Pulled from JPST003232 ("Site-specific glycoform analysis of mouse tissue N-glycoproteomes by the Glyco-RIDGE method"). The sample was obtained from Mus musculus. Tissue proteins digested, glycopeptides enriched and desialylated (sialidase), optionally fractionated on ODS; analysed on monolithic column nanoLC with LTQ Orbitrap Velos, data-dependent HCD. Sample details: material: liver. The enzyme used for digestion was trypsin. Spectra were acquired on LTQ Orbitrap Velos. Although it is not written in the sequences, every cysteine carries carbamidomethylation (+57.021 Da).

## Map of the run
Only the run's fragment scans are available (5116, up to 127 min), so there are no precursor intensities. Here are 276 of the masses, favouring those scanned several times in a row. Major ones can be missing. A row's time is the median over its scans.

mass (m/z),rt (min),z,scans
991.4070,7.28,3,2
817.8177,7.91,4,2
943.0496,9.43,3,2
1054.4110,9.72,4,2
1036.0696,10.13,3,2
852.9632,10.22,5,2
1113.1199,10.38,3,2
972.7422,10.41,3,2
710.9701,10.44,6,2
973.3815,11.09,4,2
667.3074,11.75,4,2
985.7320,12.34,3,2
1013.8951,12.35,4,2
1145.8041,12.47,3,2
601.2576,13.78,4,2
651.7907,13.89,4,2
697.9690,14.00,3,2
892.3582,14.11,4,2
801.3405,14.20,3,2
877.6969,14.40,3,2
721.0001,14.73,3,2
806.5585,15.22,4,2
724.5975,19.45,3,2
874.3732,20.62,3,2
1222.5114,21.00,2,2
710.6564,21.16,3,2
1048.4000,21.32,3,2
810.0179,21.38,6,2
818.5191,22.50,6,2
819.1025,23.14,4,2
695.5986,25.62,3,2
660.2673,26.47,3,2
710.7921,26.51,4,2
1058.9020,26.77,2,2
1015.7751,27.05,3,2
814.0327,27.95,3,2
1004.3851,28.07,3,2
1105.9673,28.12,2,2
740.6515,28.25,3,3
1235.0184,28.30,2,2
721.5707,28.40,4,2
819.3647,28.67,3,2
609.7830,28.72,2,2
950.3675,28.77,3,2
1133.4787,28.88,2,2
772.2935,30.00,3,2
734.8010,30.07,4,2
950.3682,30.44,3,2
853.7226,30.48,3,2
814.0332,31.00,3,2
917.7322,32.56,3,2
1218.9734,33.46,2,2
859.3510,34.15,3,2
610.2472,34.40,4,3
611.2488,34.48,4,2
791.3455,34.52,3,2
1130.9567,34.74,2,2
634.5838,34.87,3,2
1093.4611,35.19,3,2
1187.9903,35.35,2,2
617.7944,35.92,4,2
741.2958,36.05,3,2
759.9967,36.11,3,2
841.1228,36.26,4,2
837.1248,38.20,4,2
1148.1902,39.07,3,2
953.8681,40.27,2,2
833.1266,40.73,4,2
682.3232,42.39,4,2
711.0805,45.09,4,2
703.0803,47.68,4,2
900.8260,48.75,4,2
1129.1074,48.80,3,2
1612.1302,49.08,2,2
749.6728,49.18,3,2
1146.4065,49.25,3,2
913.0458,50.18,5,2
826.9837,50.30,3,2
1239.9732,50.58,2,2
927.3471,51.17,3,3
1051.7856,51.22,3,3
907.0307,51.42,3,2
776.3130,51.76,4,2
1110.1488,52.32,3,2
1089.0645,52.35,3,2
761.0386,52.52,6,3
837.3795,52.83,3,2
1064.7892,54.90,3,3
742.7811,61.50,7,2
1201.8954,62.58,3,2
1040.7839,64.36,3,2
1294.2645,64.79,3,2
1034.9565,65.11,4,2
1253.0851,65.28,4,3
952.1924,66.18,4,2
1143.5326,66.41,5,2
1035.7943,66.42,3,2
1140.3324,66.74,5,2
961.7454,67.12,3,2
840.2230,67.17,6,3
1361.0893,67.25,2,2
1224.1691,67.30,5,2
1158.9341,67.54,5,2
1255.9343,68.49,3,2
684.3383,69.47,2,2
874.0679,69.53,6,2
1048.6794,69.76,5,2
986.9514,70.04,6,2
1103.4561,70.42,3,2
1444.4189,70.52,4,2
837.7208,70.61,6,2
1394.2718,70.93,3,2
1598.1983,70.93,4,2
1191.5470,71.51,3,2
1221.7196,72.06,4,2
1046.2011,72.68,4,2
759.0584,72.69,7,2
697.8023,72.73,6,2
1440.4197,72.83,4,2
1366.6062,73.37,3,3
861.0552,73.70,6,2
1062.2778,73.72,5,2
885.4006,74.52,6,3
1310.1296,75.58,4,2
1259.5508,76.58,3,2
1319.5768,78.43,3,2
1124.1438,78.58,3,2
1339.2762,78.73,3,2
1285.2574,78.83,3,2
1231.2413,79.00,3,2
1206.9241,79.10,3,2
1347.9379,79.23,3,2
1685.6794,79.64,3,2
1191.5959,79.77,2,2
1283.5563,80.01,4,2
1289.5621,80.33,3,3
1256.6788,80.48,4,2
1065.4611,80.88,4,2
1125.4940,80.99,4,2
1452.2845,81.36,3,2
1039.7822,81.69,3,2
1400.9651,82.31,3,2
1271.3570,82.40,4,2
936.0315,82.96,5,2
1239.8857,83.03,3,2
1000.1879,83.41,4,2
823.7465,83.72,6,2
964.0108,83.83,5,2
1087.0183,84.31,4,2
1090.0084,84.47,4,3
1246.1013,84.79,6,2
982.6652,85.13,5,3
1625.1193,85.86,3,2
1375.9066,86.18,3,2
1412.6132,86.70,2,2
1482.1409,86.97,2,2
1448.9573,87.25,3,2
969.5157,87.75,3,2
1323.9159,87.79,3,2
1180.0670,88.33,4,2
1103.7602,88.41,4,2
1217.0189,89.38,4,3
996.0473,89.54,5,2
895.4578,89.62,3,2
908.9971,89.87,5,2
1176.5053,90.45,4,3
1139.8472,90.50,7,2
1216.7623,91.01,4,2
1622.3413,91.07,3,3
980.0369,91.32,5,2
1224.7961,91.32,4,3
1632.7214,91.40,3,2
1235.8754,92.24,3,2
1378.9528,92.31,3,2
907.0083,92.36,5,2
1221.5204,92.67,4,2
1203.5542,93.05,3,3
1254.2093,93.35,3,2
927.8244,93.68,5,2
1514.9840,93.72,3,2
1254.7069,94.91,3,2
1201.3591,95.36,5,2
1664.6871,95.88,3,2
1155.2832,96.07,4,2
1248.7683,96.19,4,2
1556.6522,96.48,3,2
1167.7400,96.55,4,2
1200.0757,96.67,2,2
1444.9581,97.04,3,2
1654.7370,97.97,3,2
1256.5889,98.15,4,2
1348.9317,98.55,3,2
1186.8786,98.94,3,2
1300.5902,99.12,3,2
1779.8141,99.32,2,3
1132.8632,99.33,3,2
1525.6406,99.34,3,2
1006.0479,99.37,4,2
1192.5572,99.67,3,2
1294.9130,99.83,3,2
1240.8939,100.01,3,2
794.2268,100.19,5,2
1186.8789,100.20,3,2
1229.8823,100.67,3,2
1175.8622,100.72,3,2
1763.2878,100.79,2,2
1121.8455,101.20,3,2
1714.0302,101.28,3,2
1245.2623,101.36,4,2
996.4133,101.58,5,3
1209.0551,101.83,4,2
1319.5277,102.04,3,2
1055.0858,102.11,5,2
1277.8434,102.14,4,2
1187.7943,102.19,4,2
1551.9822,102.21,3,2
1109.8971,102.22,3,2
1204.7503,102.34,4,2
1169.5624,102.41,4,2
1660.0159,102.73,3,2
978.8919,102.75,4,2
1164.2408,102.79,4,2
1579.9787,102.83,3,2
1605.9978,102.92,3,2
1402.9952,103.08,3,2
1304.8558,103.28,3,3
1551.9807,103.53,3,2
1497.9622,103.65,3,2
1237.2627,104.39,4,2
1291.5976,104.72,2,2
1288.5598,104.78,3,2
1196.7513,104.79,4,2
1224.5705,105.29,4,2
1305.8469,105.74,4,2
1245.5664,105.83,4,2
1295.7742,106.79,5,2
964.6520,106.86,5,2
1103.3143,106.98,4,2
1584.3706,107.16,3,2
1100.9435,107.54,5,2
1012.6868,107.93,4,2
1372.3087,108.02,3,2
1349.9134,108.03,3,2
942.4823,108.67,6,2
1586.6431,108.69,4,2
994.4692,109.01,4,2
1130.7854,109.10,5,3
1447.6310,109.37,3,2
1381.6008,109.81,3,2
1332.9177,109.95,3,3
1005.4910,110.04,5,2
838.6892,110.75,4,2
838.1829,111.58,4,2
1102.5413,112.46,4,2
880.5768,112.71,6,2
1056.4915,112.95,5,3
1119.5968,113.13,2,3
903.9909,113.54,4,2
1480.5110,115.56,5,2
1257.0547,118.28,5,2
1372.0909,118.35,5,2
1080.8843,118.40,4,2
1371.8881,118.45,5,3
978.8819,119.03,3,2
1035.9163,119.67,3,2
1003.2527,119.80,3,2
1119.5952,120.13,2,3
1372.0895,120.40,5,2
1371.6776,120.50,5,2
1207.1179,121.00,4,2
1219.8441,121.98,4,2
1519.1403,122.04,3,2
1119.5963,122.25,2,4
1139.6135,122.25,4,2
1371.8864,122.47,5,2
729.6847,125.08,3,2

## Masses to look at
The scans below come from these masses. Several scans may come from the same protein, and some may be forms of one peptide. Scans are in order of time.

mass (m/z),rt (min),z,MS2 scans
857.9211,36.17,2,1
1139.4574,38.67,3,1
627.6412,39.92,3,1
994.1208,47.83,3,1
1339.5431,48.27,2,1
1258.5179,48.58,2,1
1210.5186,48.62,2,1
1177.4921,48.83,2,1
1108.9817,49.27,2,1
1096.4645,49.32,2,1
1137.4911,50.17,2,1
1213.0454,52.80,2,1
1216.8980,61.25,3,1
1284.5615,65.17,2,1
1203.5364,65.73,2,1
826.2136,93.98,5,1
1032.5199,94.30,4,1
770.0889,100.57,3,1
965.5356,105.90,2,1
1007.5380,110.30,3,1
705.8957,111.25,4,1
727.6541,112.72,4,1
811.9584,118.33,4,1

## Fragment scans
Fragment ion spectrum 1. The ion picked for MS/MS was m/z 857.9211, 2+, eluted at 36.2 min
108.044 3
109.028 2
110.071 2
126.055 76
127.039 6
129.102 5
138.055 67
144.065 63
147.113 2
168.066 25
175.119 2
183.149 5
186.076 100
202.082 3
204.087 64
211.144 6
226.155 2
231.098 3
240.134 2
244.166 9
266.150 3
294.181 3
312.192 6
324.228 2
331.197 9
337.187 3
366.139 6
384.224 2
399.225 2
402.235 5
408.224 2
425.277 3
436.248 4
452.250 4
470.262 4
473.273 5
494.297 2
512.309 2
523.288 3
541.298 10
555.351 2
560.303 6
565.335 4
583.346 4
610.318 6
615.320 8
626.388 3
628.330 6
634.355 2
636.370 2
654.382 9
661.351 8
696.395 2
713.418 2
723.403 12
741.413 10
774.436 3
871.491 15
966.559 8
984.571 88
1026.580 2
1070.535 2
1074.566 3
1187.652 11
Best match: IPLTSAASPK with O-linked sugar of composition HexNAc2Hex2 (+730.264 Da) (unlocalised)
P(correct): 90%
Next best: none
From: Syndecan-2 (Sdc2, P43407)
Annotation: 129.102 y1-18, 138.055 ox HexNAc fragment, 144.065 ox HexNAc fragment, 147.113 y1, 168.066 ox HexNAc-2H2O, 183.149 a2, 186.076 ox HexNAc-H2O, 204.087 ox HexNAc, 211.144 b2, 226.155 y2-18, 244.166 y2, 294.181 int PLT-18, 312.192 int PLT, 324.228 b3, 331.197 y3, 366.139 ox HexHexNAc, 384.224 y4-18, 399.225 int PLTS, 402.235 y4, 425.277 b4, 436.248 y9^2, 470.262 int PLTSA, 473.273 y5, 494.297 b5-18, 512.309 b5, 541.298 int PLTSAA, 555.351 a6, 560.303 y6, 565.335 b6-18, 583.346 b6, 626.388 a7, 636.370 b7-18, 654.382 b7, 661.351 y7, 713.418 a8, 723.403 b8-18, 741.413 b8, 774.436 y8, 871.491 y9, 984.571 Y0, 1187.652 Y1

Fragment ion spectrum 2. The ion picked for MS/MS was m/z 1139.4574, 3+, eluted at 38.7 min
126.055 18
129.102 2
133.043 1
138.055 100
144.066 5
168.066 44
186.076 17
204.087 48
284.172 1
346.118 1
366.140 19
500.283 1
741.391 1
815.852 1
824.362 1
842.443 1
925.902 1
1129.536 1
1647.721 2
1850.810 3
Best match: NACCSVNTSQELHK plus an N-glycan near 1769 Da; its composition is open
P(correct): 90%
Next best: none
From: Folate receptor beta (Folr2, Q05685)
Annotation: 129.102 y1-18, 133.043 immonium C(cam), 138.055 ox HexNAc fragment, 144.066 ox HexNAc fragment, 168.066 ox HexNAc-2H2O, 186.076 ox HexNAc-H2O, 204.087 ox HexNAc, 284.172 y2, 346.118 b3, 366.140 ox HexHexNAc, 741.391 y6, 824.362 Y0^2, 842.443 y7, 925.902 Y1^2, 1647.721 Y0, 1850.810 Y1

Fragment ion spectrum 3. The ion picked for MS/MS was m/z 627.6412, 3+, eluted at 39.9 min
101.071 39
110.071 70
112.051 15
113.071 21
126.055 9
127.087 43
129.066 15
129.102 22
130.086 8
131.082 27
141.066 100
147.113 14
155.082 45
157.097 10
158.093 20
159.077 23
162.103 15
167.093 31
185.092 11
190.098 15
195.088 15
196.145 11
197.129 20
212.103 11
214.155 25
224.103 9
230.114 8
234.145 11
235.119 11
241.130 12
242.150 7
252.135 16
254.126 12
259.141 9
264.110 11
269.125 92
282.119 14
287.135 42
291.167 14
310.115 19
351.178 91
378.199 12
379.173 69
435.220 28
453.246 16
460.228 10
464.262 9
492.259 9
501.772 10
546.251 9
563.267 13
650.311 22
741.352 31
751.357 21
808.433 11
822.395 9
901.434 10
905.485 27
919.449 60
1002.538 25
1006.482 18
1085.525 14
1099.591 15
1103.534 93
Best match: GTQLPSGHPSPATSQGSGSK
P(correct): 99%
Next best: none
From: 5-aminolevulinate synthase, non-specific, mitochondrial (Alas1, Q8VC19)
Annotation: 101.071 immonium Q, 110.071 immonium H, 129.102 y1-18, 130.086 y1-17, 131.082 a2, 141.066 b2-18, 147.113 y1, 157.097 int PS-28, 159.077 b2, 167.093 int GH-28, 185.092 int PS, 195.088 int GH, 212.103 int TQ-18, 214.155 int QL-28, 230.114 int TQ, 234.145 y2, 235.119 int HP, 242.150 int QL, 259.141 a3, 264.110 int SGH-18, 269.125 b3-18, 282.119 int SGH, 287.135 b3, 291.167 y3, 378.199 y4, 379.173 int PSGH, 435.220 y5, 460.228 y10^2, 546.251 y6-17, 650.311 y7, 741.352 y16^2, 751.357 y8, 822.395 y9, 901.434 y10-18, 919.449 y10, 1006.482 y11, 1085.525 y12-18, 1103.534 y12

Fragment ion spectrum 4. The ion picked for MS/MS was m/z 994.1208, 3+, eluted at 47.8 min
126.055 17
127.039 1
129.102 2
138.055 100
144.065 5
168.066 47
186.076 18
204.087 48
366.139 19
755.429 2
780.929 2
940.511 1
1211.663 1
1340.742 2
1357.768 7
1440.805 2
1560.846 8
Best match: KVEVEAVN[+1622.5816]ATAVK
P(correct): 90%
Next best: none
From: Receptor-type tyrosine-protein phosphatase delta (Ptprd, Q64487)
Annotation: 129.102 y1-18, 138.055 ox HexNAc fragment, 144.065 ox HexNAc fragment, 168.066 ox HexNAc-2H2O, 186.076 ox HexNAc-H2O, 204.087 ox HexNAc, 366.139 ox HexHexNAc, 755.429 b7, 780.929 Y1^2, 940.511 b9, 1211.663 b12, 1357.768 Y0, 1560.846 Y1

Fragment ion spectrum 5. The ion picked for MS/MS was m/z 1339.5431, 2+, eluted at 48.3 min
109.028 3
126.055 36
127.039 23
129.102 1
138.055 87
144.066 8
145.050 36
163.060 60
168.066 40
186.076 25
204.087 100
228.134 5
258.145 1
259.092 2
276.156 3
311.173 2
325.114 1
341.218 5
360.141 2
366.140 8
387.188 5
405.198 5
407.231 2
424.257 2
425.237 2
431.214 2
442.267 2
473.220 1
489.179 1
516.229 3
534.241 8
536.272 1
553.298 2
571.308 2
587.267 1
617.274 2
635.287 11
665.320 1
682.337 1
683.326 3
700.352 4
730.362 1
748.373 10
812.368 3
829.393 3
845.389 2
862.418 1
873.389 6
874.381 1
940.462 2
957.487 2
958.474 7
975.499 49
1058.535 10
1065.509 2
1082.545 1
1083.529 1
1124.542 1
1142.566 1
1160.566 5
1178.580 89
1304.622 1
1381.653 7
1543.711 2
Best match: LN[+1702.5813]LTEEEK
P(correct): 90%
Next best: none
From: Carboxylic ester hydrolase (Ces2g, E9PV38)
Annotation: 129.102 y1-18, 138.055 ox HexNAc fragment, 144.066 ox HexNAc fragment, 168.066 ox HexNAc-2H2O, 186.076 ox HexNAc-H2O, 204.087 ox HexNAc, 228.134 b2, 258.145 y2-18, 259.092 int EE, 276.156 y2, 341.218 b3, 360.141 int TEE, 366.140 ox HexHexNAc, 387.188 y3-18, 405.198 y3, 424.257 b4-18, 425.237 b4-17, 442.267 b4, 516.229 y4-18, 534.241 y4, 553.298 b5-18, 571.308 b5, 617.274 y5-18, 635.287 y5, 682.337 b6-18, 683.326 b6-17, 700.352 b6, 730.362 y6-18, 748.373 y6, 812.368 b7-17, 829.393 b7, 845.389 y7-17, 862.418 y7, 975.499 Y0, 1178.580 Y1, 1381.653 Y2, 1543.711 Y3

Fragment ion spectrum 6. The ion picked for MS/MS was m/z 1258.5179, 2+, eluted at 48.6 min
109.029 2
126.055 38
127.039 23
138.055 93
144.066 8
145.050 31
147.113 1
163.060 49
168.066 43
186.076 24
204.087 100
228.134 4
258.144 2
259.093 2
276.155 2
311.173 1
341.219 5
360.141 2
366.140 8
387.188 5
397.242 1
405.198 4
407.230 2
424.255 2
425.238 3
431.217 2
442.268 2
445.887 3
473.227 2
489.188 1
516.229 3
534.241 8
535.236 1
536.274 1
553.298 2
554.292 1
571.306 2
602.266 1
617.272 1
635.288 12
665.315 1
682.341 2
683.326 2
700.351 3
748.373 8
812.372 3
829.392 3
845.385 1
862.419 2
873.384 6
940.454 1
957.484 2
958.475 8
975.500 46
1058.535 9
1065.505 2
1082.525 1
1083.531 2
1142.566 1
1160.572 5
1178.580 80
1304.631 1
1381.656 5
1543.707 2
Best match: LN[+1540.5285]LTEEEK
P(correct): 90%
Next best: none
From: Carboxylic ester hydrolase (Ces2g, E9PV38)
Annotation: 138.055 ox HexNAc fragment, 144.066 ox HexNAc fragment, 147.113 y1, 168.066 ox HexNAc-2H2O, 186.076 ox HexNAc-H2O, 204.087 ox HexNAc, 228.134 b2, 258.144 y2-18, 259.093 int EE, 276.155 y2, 341.219 b3, 360.141 int TEE, 366.140 ox HexHexNAc, 387.188 y3-18, 405.198 y3, 424.255 b4-18, 425.238 b4-17, 442.268 b4, 473.227 int LTEE, 516.229 y4-18, 534.241 y4, 553.298 b5-18, 571.306 b5, 617.272 y5-18, 635.288 y5, 682.341 b6-18, 683.326 b6-17, 700.351 b6, 748.373 y6, 812.372 b7-17, 829.392 b7, 845.385 y7-17, 862.419 y7, 975.500 Y0, 1178.580 Y1, 1381.656 Y2, 1543.707 Y3

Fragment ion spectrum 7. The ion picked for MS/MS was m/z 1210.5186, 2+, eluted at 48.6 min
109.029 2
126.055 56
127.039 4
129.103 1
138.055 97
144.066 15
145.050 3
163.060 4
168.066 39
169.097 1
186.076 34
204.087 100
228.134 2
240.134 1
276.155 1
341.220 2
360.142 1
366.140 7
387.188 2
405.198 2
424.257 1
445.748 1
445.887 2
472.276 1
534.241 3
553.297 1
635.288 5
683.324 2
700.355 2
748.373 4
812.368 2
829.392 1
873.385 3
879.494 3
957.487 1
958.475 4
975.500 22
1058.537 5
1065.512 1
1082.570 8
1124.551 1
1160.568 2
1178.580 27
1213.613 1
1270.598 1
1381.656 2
Best match: LNLTEEEK, glycosylated (about 1445 Da of glycan, composition uncertain)
P(correct): 90%
Next best: none
From: Carboxylic ester hydrolase (Ces2g, E9PV38)
Annotation: 129.103 y1-18, 138.055 ox HexNAc fragment, 144.066 ox HexNAc fragment, 168.066 ox HexNAc-2H2O, 186.076 ox HexNAc-H2O, 204.087 ox HexNAc, 228.134 b2, 276.155 y2, 341.220 b3, 360.142 int TEE, 366.140 ox HexHexNAc, 387.188 y3-18, 405.198 y3, 424.257 b4-18, 534.241 y4, 553.297 b5-18, 635.288 y5, 683.324 b6-17, 700.355 b6, 748.373 y6, 812.368 b7-17, 829.392 b7, 975.500 Y0, 1178.580 Y1, 1381.656 Y2

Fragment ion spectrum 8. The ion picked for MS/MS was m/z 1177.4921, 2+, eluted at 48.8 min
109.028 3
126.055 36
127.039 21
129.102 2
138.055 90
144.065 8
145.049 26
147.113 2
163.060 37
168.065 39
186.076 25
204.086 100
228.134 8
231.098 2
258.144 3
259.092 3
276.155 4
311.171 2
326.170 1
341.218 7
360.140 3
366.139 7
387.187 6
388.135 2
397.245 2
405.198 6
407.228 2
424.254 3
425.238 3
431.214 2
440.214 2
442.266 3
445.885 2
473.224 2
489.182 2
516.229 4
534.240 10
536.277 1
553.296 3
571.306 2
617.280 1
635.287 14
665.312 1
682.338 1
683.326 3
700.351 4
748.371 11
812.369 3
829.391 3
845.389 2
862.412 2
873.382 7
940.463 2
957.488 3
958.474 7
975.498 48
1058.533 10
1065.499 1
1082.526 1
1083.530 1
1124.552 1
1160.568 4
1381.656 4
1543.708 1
Best match: LN[+1378.4757]LTEEEK
P(correct): 90%
Next best: none
From: Carboxylic ester hydrolase (Ces2g, E9PV38)
Annotation: 129.102 y1-18, 138.055 ox HexNAc fragment, 144.065 ox HexNAc fragment, 147.113 y1, 168.065 ox HexNAc-2H2O, 186.076 ox HexNAc-H2O, 204.086 ox HexNAc, 228.134 b2, 231.098 int TE, 258.144 y2-18, 259.092 int EE, 276.155 y2, 341.218 b3, 360.140 int TEE, 366.139 ox HexHexNAc, 387.187 y3-18, 388.135 int EEE, 405.198 y3, 424.254 b4-18, 425.238 b4-17, 442.266 b4, 473.224 int LTEE, 489.182 int TEEE, 516.229 y4-18, 534.240 y4, 553.296 b5-18, 571.306 b5, 617.280 y5-18, 635.287 y5, 682.338 b6-18, 683.326 b6-17, 700.351 b6, 748.371 y6, 812.369 b7-17, 829.391 b7, 845.389 y7-17, 862.412 y7, 975.498 Y0, 1381.656 Y2, 1543.708 Y3

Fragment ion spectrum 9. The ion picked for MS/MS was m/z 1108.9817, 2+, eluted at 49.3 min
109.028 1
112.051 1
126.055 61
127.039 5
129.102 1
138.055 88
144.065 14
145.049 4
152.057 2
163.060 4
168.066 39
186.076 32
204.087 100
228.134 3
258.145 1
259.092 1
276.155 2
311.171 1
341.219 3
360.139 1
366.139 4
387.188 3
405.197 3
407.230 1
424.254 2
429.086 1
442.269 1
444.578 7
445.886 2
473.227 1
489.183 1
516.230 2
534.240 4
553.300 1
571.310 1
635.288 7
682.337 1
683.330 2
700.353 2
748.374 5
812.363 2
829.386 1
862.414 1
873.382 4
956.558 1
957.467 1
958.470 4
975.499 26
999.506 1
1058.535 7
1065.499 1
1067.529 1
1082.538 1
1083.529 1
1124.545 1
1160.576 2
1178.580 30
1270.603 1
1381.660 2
Best match: LNLTEEEK with an N-glycan of about 1241 Da, composition not settled
P(correct): 90%
Next best: none
From: Carboxylic ester hydrolase (Ces2g, E9PV38)
Annotation: 129.102 y1-18, 138.055 ox HexNAc fragment, 144.065 ox HexNAc fragment, 168.066 ox HexNAc-2H2O, 186.076 ox HexNAc-H2O, 204.087 ox HexNAc, 228.134 b2, 258.145 y2-18, 259.092 int EE, 276.155 y2, 341.219 b3, 360.139 int TEE, 366.139 ox HexHexNAc, 387.188 y3-18, 405.197 y3, 424.254 b4-18, 442.269 b4, 473.227 int LTEE, 489.183 int TEEE, 516.230 y4-18, 534.240 y4, 553.300 b5-18, 571.310 b5, 635.288 y5, 682.337 b6-18, 683.330 b6-17, 700.353 b6, 748.374 y6, 812.363 b7-17, 829.386 b7, 862.414 y7, 975.499 Y0, 1178.580 Y1, 1381.660 Y2

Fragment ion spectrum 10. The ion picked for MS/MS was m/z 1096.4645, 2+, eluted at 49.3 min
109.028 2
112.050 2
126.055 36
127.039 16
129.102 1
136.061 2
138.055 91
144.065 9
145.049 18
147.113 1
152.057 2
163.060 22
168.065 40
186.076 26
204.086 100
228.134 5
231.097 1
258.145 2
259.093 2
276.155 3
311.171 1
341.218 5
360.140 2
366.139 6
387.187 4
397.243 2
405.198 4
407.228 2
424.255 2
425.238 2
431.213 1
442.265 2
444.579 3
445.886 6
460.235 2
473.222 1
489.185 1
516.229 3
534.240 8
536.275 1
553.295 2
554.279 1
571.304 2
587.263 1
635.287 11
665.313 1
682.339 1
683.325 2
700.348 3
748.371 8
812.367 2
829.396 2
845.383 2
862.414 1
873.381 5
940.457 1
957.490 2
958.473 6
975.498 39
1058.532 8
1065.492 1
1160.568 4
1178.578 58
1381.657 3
Best match: LN[+1216.4229]LTEEEK
P(correct): 90%
Next best: none
From: Carboxylic ester hydrolase (Ces2g, E9PV38)
Annotation: 129.102 y1-18, 138.055 ox HexNAc fragment, 144.065 ox HexNAc fragment, 147.113 y1, 168.065 ox HexNAc-2H2O, 186.076 ox HexNAc-H2O, 204.086 ox HexNAc, 228.134 b2, 231.097 int TE, 258.145 y2-18, 259.093 int EE, 276.155 y2, 341.218 b3, 360.140 int TEE, 366.139 ox HexHexNAc, 387.187 y3-18, 405.198 y3, 424.255 b4-18, 425.238 b4-17, 442.265 b4, 473.222 int LTEE, 489.185 int TEEE, 516.229 y4-18, 534.240 y4, 553.295 b5-18, 554.279 b5-17, 571.304 b5, 635.287 y5, 682.339 b6-18, 683.325 b6-17, 700.348 b6, 748.371 y6, 812.367 b7-17, 829.396 b7, 845.383 y7-17, 862.414 y7, 975.498 Y0, 1178.578 Y1, 1381.657 Y2

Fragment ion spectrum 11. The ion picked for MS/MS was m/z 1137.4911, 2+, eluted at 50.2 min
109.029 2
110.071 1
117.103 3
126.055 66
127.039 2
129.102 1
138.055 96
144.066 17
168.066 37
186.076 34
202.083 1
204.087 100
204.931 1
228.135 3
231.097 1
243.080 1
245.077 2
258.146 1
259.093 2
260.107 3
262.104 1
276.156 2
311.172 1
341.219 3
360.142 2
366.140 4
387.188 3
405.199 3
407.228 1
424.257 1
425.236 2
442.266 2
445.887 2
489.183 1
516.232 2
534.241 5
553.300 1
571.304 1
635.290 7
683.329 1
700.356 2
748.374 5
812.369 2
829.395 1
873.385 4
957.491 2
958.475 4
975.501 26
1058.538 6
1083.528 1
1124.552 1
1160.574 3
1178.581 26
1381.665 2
Best match: LN[+1298.4760]LTEEEK
P(correct): 90%
Next best: none
From: Carboxylic ester hydrolase (Ces2g, E9PV38)
Annotation: 129.102 y1-18, 138.055 ox HexNAc fragment, 144.066 ox HexNAc fragment, 168.066 ox HexNAc-2H2O, 186.076 ox HexNAc-H2O, 204.087 ox HexNAc, 228.135 b2, 231.097 int TE, 258.146 y2-18, 259.093 int EE, 276.156 y2, 341.219 b3, 360.142 int TEE, 366.140 ox HexHexNAc, 387.188 y3-18, 405.199 y3, 424.257 b4-18, 425.236 b4-17, 442.266 b4, 489.183 int TEEE, 516.232 y4-18, 534.241 y4, 553.300 b5-18, 571.304 b5, 635.290 y5, 683.329 b6-17, 700.356 b6, 748.374 y6, 812.369 b7-17, 829.395 b7, 975.501 Y0, 1178.581 Y1, 1381.665 Y2

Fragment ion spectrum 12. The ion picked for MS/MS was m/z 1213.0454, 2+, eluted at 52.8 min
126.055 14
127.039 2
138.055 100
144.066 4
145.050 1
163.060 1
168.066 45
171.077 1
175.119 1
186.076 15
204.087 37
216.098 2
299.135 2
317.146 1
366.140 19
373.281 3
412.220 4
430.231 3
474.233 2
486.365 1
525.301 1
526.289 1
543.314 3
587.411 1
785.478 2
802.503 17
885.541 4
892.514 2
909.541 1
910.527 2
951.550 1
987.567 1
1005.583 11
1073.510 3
Best match: N[+1622.5816]TTILLK
P(correct): 90%
Next best: none
From: Transmembrane protein 87A (Tmem87a, Q8BXN9)
Annotation: 138.055 ox HexNAc fragment, 144.066 ox HexNAc fragment, 168.066 ox HexNAc-2H2O, 186.076 ox HexNAc-H2O, 204.087 ox HexNAc, 216.098 b2, 299.135 b3-18, 317.146 b3, 366.140 ox HexHexNAc, 373.281 y3, 412.220 b4-18, 430.231 b4, 486.365 y4, 525.301 b5-18, 526.289 b5-17, 543.314 b5, 587.411 y5, 802.503 Y0, 1005.583 Y1

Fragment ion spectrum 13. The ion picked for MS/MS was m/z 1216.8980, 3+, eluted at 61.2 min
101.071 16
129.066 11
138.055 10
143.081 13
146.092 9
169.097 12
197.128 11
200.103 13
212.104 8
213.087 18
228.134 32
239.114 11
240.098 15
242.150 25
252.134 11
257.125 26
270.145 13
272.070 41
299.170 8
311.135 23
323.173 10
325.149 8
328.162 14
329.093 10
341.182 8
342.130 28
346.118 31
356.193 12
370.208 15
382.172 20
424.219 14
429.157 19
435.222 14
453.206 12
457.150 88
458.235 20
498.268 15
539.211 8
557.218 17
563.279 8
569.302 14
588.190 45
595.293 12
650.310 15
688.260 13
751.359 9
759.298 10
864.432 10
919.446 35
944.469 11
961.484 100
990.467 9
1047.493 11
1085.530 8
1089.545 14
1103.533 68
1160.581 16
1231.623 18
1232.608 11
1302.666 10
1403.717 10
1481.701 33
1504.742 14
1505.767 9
Compared with scan 3, the neutral mass is about 1767.77 Da heavier. The peaks in common include that scan's y5, y7, y8, y10 and y12.
Best match: AAVQQAPDESQMAQTPDGTQLPSGHPSPATSQGSGSK
P(correct): 90%
Next best: none
From: 5-aminolevulinate synthase, non-specific, mitochondrial (Alas1, Q8VC19)
Annotation: 101.071 immonium Q, 143.081 b2, 242.150 b3, 252.134 int PAT-18, 270.145 int PAT, 299.170 int AVQ, 328.162 int QQA, 342.130 int PDE, 356.193 int VQQ, 370.208 b4, 435.222 y5, 498.268 b5, 557.218 int PDESQ, 563.279 y6, 569.302 b6, 650.310 y7, 688.260 int PDESQM, 751.359 y8, 919.446 y10, 1085.530 y12-18, 1103.533 y12, 1481.701 y16

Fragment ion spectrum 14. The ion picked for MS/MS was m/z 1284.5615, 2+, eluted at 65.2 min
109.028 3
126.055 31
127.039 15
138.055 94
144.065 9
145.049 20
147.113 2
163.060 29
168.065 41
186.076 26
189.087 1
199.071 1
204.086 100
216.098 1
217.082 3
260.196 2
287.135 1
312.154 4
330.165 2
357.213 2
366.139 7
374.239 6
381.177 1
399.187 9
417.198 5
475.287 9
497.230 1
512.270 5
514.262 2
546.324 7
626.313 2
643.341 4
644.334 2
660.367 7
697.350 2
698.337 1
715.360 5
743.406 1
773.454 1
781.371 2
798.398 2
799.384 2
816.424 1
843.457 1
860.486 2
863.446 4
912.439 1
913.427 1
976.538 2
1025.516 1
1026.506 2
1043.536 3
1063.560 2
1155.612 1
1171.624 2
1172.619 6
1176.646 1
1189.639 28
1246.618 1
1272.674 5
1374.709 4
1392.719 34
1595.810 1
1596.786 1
Best match: DTLSIN[+1378.4757]ATNIK
P(correct): 90%
Next best: none
From: Epidermal growth factor receptor (Egfr, Q01279)
Annotation: 138.055 ox HexNAc fragment, 144.065 ox HexNAc fragment, 147.113 y1, 168.065 ox HexNAc-2H2O, 186.076 ox HexNAc-H2O, 189.087 a2, 199.071 b2-18, 204.086 ox HexNAc, 216.098 int TN, 217.082 b2, 260.196 y2, 287.135 int NAT, 312.154 b3-18, 330.165 b3, 357.213 y3-17, 366.139 ox HexHexNAc, 374.239 y3, 399.187 b4-18, 417.198 b4, 475.287 y4, 512.270 b5-18, 546.324 y5, 626.313 b6-18, 643.341 y6-17, 660.367 y6, 697.350 b7-18, 698.337 b7-17, 715.360 b7, 773.454 y7, 798.398 b8-18, 799.384 b8-17, 843.457 y8-17, 860.486 y8, 912.439 b9-18, 913.427 b9-17, 1025.516 b10-18, 1026.506 b10-17, 1043.536 b10, 1189.639 Y0, 1392.719 Y1, 1595.810 Y2

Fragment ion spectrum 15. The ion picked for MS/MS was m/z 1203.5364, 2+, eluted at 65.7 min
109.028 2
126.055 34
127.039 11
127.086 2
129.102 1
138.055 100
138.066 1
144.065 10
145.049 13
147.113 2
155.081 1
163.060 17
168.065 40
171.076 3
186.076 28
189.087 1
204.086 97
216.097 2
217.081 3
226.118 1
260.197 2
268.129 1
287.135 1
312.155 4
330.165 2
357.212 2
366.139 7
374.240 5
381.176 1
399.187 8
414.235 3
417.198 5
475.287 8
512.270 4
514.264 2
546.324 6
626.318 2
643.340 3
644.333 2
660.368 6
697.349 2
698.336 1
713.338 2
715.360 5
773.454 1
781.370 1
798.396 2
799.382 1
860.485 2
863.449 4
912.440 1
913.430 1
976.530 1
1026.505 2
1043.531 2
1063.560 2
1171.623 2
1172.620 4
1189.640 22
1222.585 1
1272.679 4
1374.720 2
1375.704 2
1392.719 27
Best match: DTLSIN[+1216.4229]ATNIK
P(correct): 90%
Next best: none
From: Epidermal growth factor receptor (Egfr, Q01279)
Annotation: 129.102 y1-18, 138.055 ox HexNAc fragment, 144.065 ox HexNAc fragment, 147.113 y1, 168.065 ox HexNAc-2H2O, 186.076 ox HexNAc-H2O, 189.087 a2, 204.086 ox HexNAc, 216.097 int TN, 217.081 b2, 260.197 y2, 287.135 int NAT, 312.155 b3-18, 330.165 b3, 357.212 y3-17, 366.139 ox HexHexNAc, 374.240 y3, 399.187 b4-18, 417.198 b4, 475.287 y4, 512.270 b5-18, 546.324 y5, 626.318 b6-18, 643.340 y6-17, 660.368 y6, 697.349 b7-18, 698.336 b7-17, 715.360 b7, 773.454 y7, 798.396 b8-18, 799.382 b8-17, 860.485 y8, 912.440 b9-18, 913.430 b9-17, 1026.505 b10-17, 1043.531 b10, 1189.640 Y0, 1392.719 Y1

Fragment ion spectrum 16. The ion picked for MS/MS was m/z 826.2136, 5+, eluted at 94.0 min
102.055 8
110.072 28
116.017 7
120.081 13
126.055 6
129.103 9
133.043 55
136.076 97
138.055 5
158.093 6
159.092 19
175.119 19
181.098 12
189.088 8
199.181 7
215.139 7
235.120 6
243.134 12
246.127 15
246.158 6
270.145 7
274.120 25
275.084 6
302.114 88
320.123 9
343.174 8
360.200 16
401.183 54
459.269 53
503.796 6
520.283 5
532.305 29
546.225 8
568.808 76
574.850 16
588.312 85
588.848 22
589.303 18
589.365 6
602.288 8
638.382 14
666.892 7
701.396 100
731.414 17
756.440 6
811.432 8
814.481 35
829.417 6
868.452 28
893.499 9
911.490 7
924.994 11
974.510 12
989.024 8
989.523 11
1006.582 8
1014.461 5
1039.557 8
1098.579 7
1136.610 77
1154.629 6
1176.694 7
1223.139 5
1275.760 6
Best match: TSVNVVRHLGIVGECNIQFALHPTSMEYCIIEVNAR
P(correct): 90%
Next best: none
From: Carbamoyl-phosphate synthase [ammonia], mitochondrial (Cps1, Q8C196)
Annotation: 102.055 immonium E, 110.072 immonium H, 120.081 immonium F, 133.043 immonium C(cam), 136.076 immonium Y, 158.093 y1-17, 175.119 y1, 189.088 b2, 215.139 int IE-28, 235.120 int HP, 243.134 int IE, 246.158 y2, 270.145 b3-18, 275.084 int CN, 343.174 y3-17, 360.200 y3, 459.269 y4, 503.796 b9^2, 532.305 b10^2, 546.225 int PTSME, 588.312 y5, 588.848 b11^2, 638.382 b12^2, 666.892 b13^2, 701.396 y6, 731.414 b14^2, 756.440 b7, 811.432 b15^2, 814.481 y7, 868.452 b16^2, 893.499 b8, 924.994 b17^2, 974.510 y8, 989.024 b18^2, 989.523 b18^2 iso1, 1006.582 b9, 1154.629 b21^2, 1176.694 b11, 1223.139 b22^2, 1275.760 b12

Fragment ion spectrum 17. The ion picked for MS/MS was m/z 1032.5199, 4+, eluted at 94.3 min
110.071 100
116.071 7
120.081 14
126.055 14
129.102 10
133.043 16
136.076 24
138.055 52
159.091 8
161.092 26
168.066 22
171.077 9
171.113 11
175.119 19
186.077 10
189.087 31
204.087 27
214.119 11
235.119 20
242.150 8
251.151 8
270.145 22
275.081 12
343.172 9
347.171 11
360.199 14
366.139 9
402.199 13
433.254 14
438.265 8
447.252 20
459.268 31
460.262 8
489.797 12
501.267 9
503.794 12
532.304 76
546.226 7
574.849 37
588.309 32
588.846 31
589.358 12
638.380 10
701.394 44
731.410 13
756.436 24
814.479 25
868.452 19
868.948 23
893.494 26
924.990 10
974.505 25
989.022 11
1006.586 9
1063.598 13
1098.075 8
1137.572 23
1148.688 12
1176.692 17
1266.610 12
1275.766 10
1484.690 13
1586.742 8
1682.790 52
The same neutral mass as scan 16, in a different charge state and at about the same time. Shared peaks include that scan's b18^2, y1, y3, y4, y5, y6, y7 and y8.
Best match: TSVNVVRHLGIVGECNIQFALHPTSMEYCIIEVNAR
P(correct): 99%
Next best: none
From: Carbamoyl-phosphate synthase [ammonia], mitochondrial (Cps1, Q8C196)
Annotation: 110.071 immonium H, 120.081 immonium F, 133.043 immonium C(cam), 136.076 immonium Y, 161.092 a2, 171.077 b2-18, 171.113 int LG, 175.119 y1, 189.087 b2, 214.119 int VN, 235.119 int HP, 242.150 int IQ, 251.151 int HL, 270.145 b3-18, 275.081 int CN, 343.172 y3-17, 347.171 int QFA, 360.199 y3, 402.199 b4, 447.252 b8^2, 459.268 y4, 501.267 b5, 503.794 b9^2, 532.304 b10^2, 546.226 int PTSME, 588.309 y5, 588.846 b11^2, 638.380 b12^2, 701.394 y6, 731.410 b14^2, 756.436 b7, 814.479 y7, 868.452 b16^2, 868.948 b16^2 iso1, 893.494 b8, 924.990 b17^2, 974.505 y8, 989.022 b18^2, 1006.586 b9, 1063.598 b10, 1098.075 b20^2, 1137.572 y9, 1148.688 a11, 1176.692 b11, 1266.610 y10, 1484.690 y12, 1682.790 y14

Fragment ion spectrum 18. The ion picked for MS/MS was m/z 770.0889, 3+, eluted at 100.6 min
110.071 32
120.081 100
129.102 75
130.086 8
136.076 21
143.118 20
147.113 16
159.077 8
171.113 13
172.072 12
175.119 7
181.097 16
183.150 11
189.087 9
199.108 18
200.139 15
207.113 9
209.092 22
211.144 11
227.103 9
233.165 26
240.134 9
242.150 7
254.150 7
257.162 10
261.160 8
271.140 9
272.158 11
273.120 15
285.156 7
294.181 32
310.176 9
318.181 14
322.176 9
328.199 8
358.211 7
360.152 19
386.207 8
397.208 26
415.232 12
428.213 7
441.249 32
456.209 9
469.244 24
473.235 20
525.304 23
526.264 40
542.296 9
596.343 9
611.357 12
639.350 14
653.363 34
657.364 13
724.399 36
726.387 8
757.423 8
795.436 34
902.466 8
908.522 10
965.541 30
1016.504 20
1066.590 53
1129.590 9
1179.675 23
Best match: EPLFGISTGNIITGLAAGAKSYK
P(correct): 99%
Next best: none
From: Carbamoyl-phosphate synthase [ammonia], mitochondrial (Cps1, Q8C196)
Annotation: 120.081 immonium F, 129.102 y1-18, 130.086 y1-17, 136.076 immonium Y, 143.118 int GI-28, 147.113 y1, 159.077 int TG, 171.113 int GI, 172.072 int GN, 183.150 int PL-28, 189.087 int ST, 199.108 y3^2, 200.139 int AK, 209.092 b2-18, 211.144 int PL, 227.103 b2, 233.165 int LF-28, 242.150 int GLA, 254.150 y4-18^2, 257.162 int GAK, 261.160 int LF, 271.140 int AAGA, 272.158 int ITG, 273.120 int TGN, 285.156 int GNI, 310.176 y2, 318.181 y6-18^2, 322.176 b3-18, 328.199 int AGAK, 358.211 int PLF, 360.152 int STGN, 386.207 int TGNI, 397.208 y3, 415.232 int PLFG, 469.244 b4-18, 525.304 y4, 526.264 b5-18, 596.343 y5, 639.350 b6-18, 653.363 y6, 657.364 b6, 724.399 y7, 726.387 b7-18, 795.436 y8, 902.466 b9, 908.522 y9, 965.541 y10, 1016.504 b10, 1066.590 y11, 1129.590 b11, 1179.675 y12

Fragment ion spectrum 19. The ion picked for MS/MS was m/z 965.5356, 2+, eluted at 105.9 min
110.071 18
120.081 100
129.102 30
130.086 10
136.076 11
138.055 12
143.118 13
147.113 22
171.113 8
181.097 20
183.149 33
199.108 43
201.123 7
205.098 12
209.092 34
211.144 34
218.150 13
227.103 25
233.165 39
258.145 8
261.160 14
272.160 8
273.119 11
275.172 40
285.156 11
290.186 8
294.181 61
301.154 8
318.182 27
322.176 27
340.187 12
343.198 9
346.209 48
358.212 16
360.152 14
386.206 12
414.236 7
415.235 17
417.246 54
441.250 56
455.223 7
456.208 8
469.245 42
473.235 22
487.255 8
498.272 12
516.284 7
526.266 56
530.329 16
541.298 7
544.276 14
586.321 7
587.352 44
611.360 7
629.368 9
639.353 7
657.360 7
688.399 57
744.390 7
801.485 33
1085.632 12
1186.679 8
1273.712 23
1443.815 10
Against scan 18, the neutral mass is about 378.19 Da lighter. Shared peaks include that scan's b2, b6 and y1. Shifted by that mass: that scan's y5 to 218.150 (y2 here), y6 to 275.172 (y3 here), y7 to 346.209 (y4 here), y8 to 417.246 (y5 here), y9 to 530.329 (y6 here).
Best match: EPLFGISTGNIITGLAAGAK
P(correct): 99%
Next best: none
From: Carbamoyl-phosphate synthase [ammonia], mitochondrial (Cps1, Q8C196)
Annotation: 120.081 immonium F, 129.102 y1-18, 130.086 y1-17, 143.118 int GI-28, 147.113 y1, 171.113 int GI, 183.149 int PL-28, 199.108 a2, 201.123 y2-17, 205.098 int FG, 209.092 b2-18, 211.144 int PL, 218.150 y2, 227.103 b2, 233.165 int LF-28, 258.145 y3-17, 261.160 int LF, 272.160 int ITG, 273.119 int TGN, 275.172 y3, 285.156 int GNI, 318.182 int LFG, 322.176 b3-18, 340.187 b3, 343.198 int TGLA, 346.209 y4, 358.212 int PLF, 360.152 int STGN, 386.206 int TGNI, 415.235 int PLFG, 417.246 y5, 469.245 b4-18, 487.255 b4, 516.284 a5, 526.266 b5-18, 530.329 y6, 544.276 b5, 587.352 y7, 629.368 a6, 639.353 b6-18, 657.360 b6, 688.399 y8, 744.390 b7, 801.485 y9, 1085.632 y12, 1186.679 y13, 1273.712 y14, 1443.815 y16

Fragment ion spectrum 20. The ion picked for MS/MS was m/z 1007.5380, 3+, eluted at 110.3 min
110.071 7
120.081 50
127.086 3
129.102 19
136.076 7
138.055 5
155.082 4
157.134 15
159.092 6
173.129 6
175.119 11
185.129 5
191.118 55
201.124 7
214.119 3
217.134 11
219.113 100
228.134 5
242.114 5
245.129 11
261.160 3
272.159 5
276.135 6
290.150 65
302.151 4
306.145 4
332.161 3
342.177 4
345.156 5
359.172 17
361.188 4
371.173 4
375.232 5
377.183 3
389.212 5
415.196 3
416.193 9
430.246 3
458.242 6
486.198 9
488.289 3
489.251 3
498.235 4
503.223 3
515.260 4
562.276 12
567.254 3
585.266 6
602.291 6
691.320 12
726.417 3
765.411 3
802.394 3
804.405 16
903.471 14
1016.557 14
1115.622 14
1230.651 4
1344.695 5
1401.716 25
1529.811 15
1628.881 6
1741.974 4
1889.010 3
Best match: AFAISGPFNVQFLVKGNDVLVIECNLR
P(correct): 95%
Next best: none
From: Carbamoyl-phosphate synthase [ammonia], mitochondrial (Cps1, Q8C196)
Annotation: 120.081 immonium F, 127.086 int GP-28, 155.082 int GP, 157.134 int AI-28, 173.129 int IS-28, 175.119 y1, 185.129 int AI, 191.118 a2, 201.124 int IS, 214.119 int NV, 217.134 int PF-28, 219.113 b2, 228.134 int VQ, 242.114 int SGP, 245.129 int PF, 261.160 int FL, 272.159 int AIS, 276.135 int QF, 290.150 b3, 302.151 int GPF, 342.177 int NVQ, 359.172 int PFN, 361.188 int FNV, 415.196 int KGND, 416.193 int GPFN, 458.242 int PFNV, 488.289 int VQFL, 562.276 y4, 691.320 y5, 765.411 y13^2, 804.405 y6, 903.471 y7, 1016.557 y8, 1115.622 y9, 1230.651 y10, 1344.695 y11, 1401.716 y12, 1529.811 y13, 1628.881 y14, 1741.974 y15

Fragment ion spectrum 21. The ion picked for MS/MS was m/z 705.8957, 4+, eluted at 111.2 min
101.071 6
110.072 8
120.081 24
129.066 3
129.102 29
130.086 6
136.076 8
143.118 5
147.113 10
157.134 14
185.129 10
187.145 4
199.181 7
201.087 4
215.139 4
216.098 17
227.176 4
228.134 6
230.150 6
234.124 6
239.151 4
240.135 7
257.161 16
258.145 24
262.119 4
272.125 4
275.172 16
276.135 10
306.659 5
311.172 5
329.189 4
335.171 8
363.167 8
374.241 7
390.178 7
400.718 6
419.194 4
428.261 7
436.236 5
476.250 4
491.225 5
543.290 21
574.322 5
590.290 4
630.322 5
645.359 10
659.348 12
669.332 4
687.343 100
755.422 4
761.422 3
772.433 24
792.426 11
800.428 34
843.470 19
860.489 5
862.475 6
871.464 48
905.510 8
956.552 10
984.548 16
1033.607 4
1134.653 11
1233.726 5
Best match: RTAVDSGIALLTNFQVTKLFAEAVQK
P(correct): 99%
Next best: none
From: Carbamoyl-phosphate synthase [ammonia], mitochondrial (Cps1, Q8C196)
Annotation: 101.071 immonium Q, 120.081 immonium F, 129.102 y1-18, 130.086 y1-17, 147.113 y1, 157.134 int IA-28, 185.129 int IA, 187.145 int LT-28, 199.181 int LL-28, 201.087 int AE, 215.139 int LT, 216.098 int TN, 227.176 int LL, 228.134 int QV, 230.150 int TK, 234.124 int NF-28, 257.161 y2-18, 258.145 y2-17, 262.119 int NF, 272.125 int AEA, 275.172 y2, 276.135 int FQ, 306.659 b6-18^2, 335.171 b7-18^2, 363.167 int TNF, 374.241 y3, 390.178 int NFQ, 400.718 b8^2, 419.194 int FAEA, 428.261 b4, 436.236 b9^2, 476.250 int LTNF, 491.225 int TNFQ, 543.290 b5, 574.322 y5, 630.322 b6, 645.359 y6, 659.348 a7, 669.332 b7-18, 687.343 b7, 772.433 a8, 792.426 y7, 800.428 b8, 843.470 a9, 862.475 y15^2, 871.464 b9, 905.510 y8, 956.552 a10, 984.548 b10, 1033.607 y9, 1134.653 y10, 1233.726 y11

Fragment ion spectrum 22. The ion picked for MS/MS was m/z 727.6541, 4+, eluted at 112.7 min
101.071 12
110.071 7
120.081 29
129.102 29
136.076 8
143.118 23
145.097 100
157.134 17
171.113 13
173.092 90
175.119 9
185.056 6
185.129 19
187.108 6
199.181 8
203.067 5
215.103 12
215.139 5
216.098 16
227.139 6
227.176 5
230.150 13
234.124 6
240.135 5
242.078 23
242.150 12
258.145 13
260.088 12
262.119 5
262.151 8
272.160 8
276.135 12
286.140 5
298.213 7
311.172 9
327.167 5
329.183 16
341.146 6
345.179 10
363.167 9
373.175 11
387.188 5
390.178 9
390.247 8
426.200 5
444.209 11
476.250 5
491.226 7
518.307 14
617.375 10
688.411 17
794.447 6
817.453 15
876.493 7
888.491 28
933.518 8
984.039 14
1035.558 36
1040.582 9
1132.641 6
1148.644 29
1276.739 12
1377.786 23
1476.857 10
Best match: TAVDSGIALLTNFQVTKLFAEAVQKSR
P(correct): 99%
Next best: none
From: Carbamoyl-phosphate synthase [ammonia], mitochondrial (Cps1, Q8C196)
Annotation: 101.071 immonium Q, 120.081 immonium F, 143.118 int AV-28, 145.097 a2, 157.134 int IA-28, 171.113 int AV, 173.092 b2, 175.119 y1, 185.056 int DS-18, 185.129 int IA, 187.108 int VD-28, 199.181 int LL-28, 203.067 int DS, 215.103 int VD, 215.139 int LT, 216.098 int TN, 227.176 int LL, 230.150 int TK, 234.124 int NF-28, 240.135 int SGI-18, 242.078 int DSG-18, 242.150 int GIA, 258.145 int SGI, 260.088 int DSG, 262.119 int NF, 262.151 y2, 272.160 b3, 276.135 int FQ, 286.140 int AVD, 298.213 int IAL, 311.172 int LTN-18, 329.183 int LTN, 363.167 int TNF, 373.175 int AVDS, 387.188 b4, 390.178 int NFQ, 390.247 y3, 476.250 int LTNF, 491.226 int TNFQ, 518.307 y4, 617.375 y5, 688.411 y6, 794.447 y14-17^2, 817.453 y7, 876.493 y15^2, 888.491 y8, 933.518 y16^2, 984.039 y17^2, 1035.558 y9, 1040.582 y18^2, 1132.641 y20^2, 1148.644 y10, 1276.739 y11, 1377.786 y12, 1476.857 y13

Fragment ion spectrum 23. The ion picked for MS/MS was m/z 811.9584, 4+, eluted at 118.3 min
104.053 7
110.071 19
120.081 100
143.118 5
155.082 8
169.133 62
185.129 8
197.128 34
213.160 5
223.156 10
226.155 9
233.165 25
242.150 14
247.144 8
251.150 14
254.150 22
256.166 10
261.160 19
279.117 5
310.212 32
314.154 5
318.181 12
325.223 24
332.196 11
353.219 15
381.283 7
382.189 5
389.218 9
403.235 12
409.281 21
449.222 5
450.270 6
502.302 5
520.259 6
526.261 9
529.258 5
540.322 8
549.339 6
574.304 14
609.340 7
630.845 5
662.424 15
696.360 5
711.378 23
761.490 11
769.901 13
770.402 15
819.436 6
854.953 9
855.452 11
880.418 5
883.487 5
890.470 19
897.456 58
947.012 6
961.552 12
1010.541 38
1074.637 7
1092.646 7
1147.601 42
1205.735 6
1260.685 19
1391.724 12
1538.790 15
Best match: VGPVPVLVMSLLFIAAVFMLHIWGKYTRS
P(correct): 98%
Next best: none
From: Protein transport protein Sec61 subunit beta (Sec61b, Q9CQS8)
Annotation: 104.053 immonium M, 110.071 immonium H, 120.081 immonium F, 155.082 int GP, 169.133 int PV-28, 185.129 int IA, 197.128 int PV, 213.160 int VL, 223.156 int LH-28, 226.155 a3, 233.165 int LF-28, 242.150 int AAV, 247.144 int VF, 251.150 int LH, 254.150 b3, 256.166 int IAA, 261.160 int LF, 279.117 int FM, 310.212 int PVL, 318.181 int AVF, 325.223 a4, 332.196 int FIA, 353.219 b4, 382.189 int MLH, 389.218 int AAVF, 403.235 int FIAA, 409.281 int VPVL, 449.222 int AVFM, 450.270 b5, 526.261 y4, 529.258 int FMLH, 540.322 int PVLVM, 549.339 b6, 574.304 y9^2, 630.845 y10^2, 662.424 b7, 696.360 y11^2, 711.378 y6, 761.490 b8, 769.901 y12^2, 770.402 y12^2 iso1, 819.436 y13^2, 854.953 y14^2, 855.452 y14^2 iso1, 890.470 y15^2, 897.456 y7, 947.012 y16^2, 961.552 b26^3, 1010.541 y8, 1074.637 b11-18, 1092.646 b11, 1147.601 y9, 1205.735 b12, 1260.685 y10, 1391.724 y11, 1538.790 y12

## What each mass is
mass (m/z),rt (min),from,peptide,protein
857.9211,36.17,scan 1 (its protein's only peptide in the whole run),IPLTSAASPK + O-linked sugar of composition HexNAc2Hex2 (+730.264 Da) (site open),Sdc2 (rests on one peptide)
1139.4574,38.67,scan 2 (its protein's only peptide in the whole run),"NACCSVNTSQELHK, glycosylated (about 1769 Da of glycan, composition uncertain)",Folr2 (rests on one peptide)
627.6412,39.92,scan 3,GTQLPSGHPSPATSQGSGSK,Alas1
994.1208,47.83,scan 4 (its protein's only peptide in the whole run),KVEVEAVN[+1622.5816]ATAVK,Ptprd (rests on one peptide)
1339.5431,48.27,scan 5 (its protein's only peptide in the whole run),LN[+1702.5813]LTEEEK,Ces2g (rests on one peptide)
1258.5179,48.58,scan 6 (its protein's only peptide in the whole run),LN[+1540.5285]LTEEEK,Ces2g (rests on one peptide)
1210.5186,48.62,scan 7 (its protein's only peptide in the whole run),"LNLTEEEK with an N-glycan of about 1445 Da, composition not settled",Ces2g (rests on one peptide)
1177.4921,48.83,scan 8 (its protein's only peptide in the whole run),LN[+1378.4757]LTEEEK,Ces2g (rests on one peptide)
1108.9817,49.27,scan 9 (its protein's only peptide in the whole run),"LNLTEEEK, glycosylated (about 1241 Da of glycan, composition uncertain)",Ces2g (rests on one peptide)
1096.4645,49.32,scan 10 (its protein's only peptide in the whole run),LN[+1216.4229]LTEEEK,Ces2g (rests on one peptide)
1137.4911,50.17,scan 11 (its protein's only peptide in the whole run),LN[+1298.4760]LTEEEK,Ces2g (rests on one peptide)
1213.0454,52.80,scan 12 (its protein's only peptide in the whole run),N[+1622.5816]TTILLK,Tmem87a (rests on one peptide)
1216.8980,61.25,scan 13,AAVQQAPDESQMAQTPDGTQLPSGHPSPATSQGSGSK,Alas1
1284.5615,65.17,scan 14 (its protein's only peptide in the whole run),DTLSIN[+1378.4757]ATNIK,Egfr (rests on one peptide)
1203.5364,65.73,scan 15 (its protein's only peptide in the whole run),DTLSIN[+1216.4229]ATNIK,Egfr (rests on one peptide)
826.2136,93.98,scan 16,TSVNVVRHLGIVGECNIQFALHPTSMEYCIIEVNAR,Cps1
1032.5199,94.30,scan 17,TSVNVVRHLGIVGECNIQFALHPTSMEYCIIEVNAR,Cps1
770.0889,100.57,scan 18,EPLFGISTGNIITGLAAGAKSYK,Cps1
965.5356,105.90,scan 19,EPLFGISTGNIITGLAAGAK,Cps1
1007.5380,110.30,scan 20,AFAISGPFNVQFLVKGNDVLVIECNLR,Cps1
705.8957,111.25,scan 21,RTAVDSGIALLTNFQVTKLFAEAVQK,Cps1
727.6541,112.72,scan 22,TAVDSGIALLTNFQVTKLFAEAVQKSR,Cps1
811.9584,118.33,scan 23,VGPVPVLVMSLLFIAAVFMLHIWGKYTRS,Sec61b

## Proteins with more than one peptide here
- Scans 3 and 13: 2 peptides of 5-aminolevulinate synthase, non-specific, mitochondrial (Alas1, Q8VC19). These scans cover residues 73-109 of its 642 residues.
- Scans 16, 17, 18, 19, 20, 21 and 22: 6 peptides of Carbamoyl-phosphate synthase [ammonia], mitochondrial (Cps1, Q8C196). These scans cover residues 288-310, 683-718, 1233-1259 and 1454-1481 of its 1500 residues.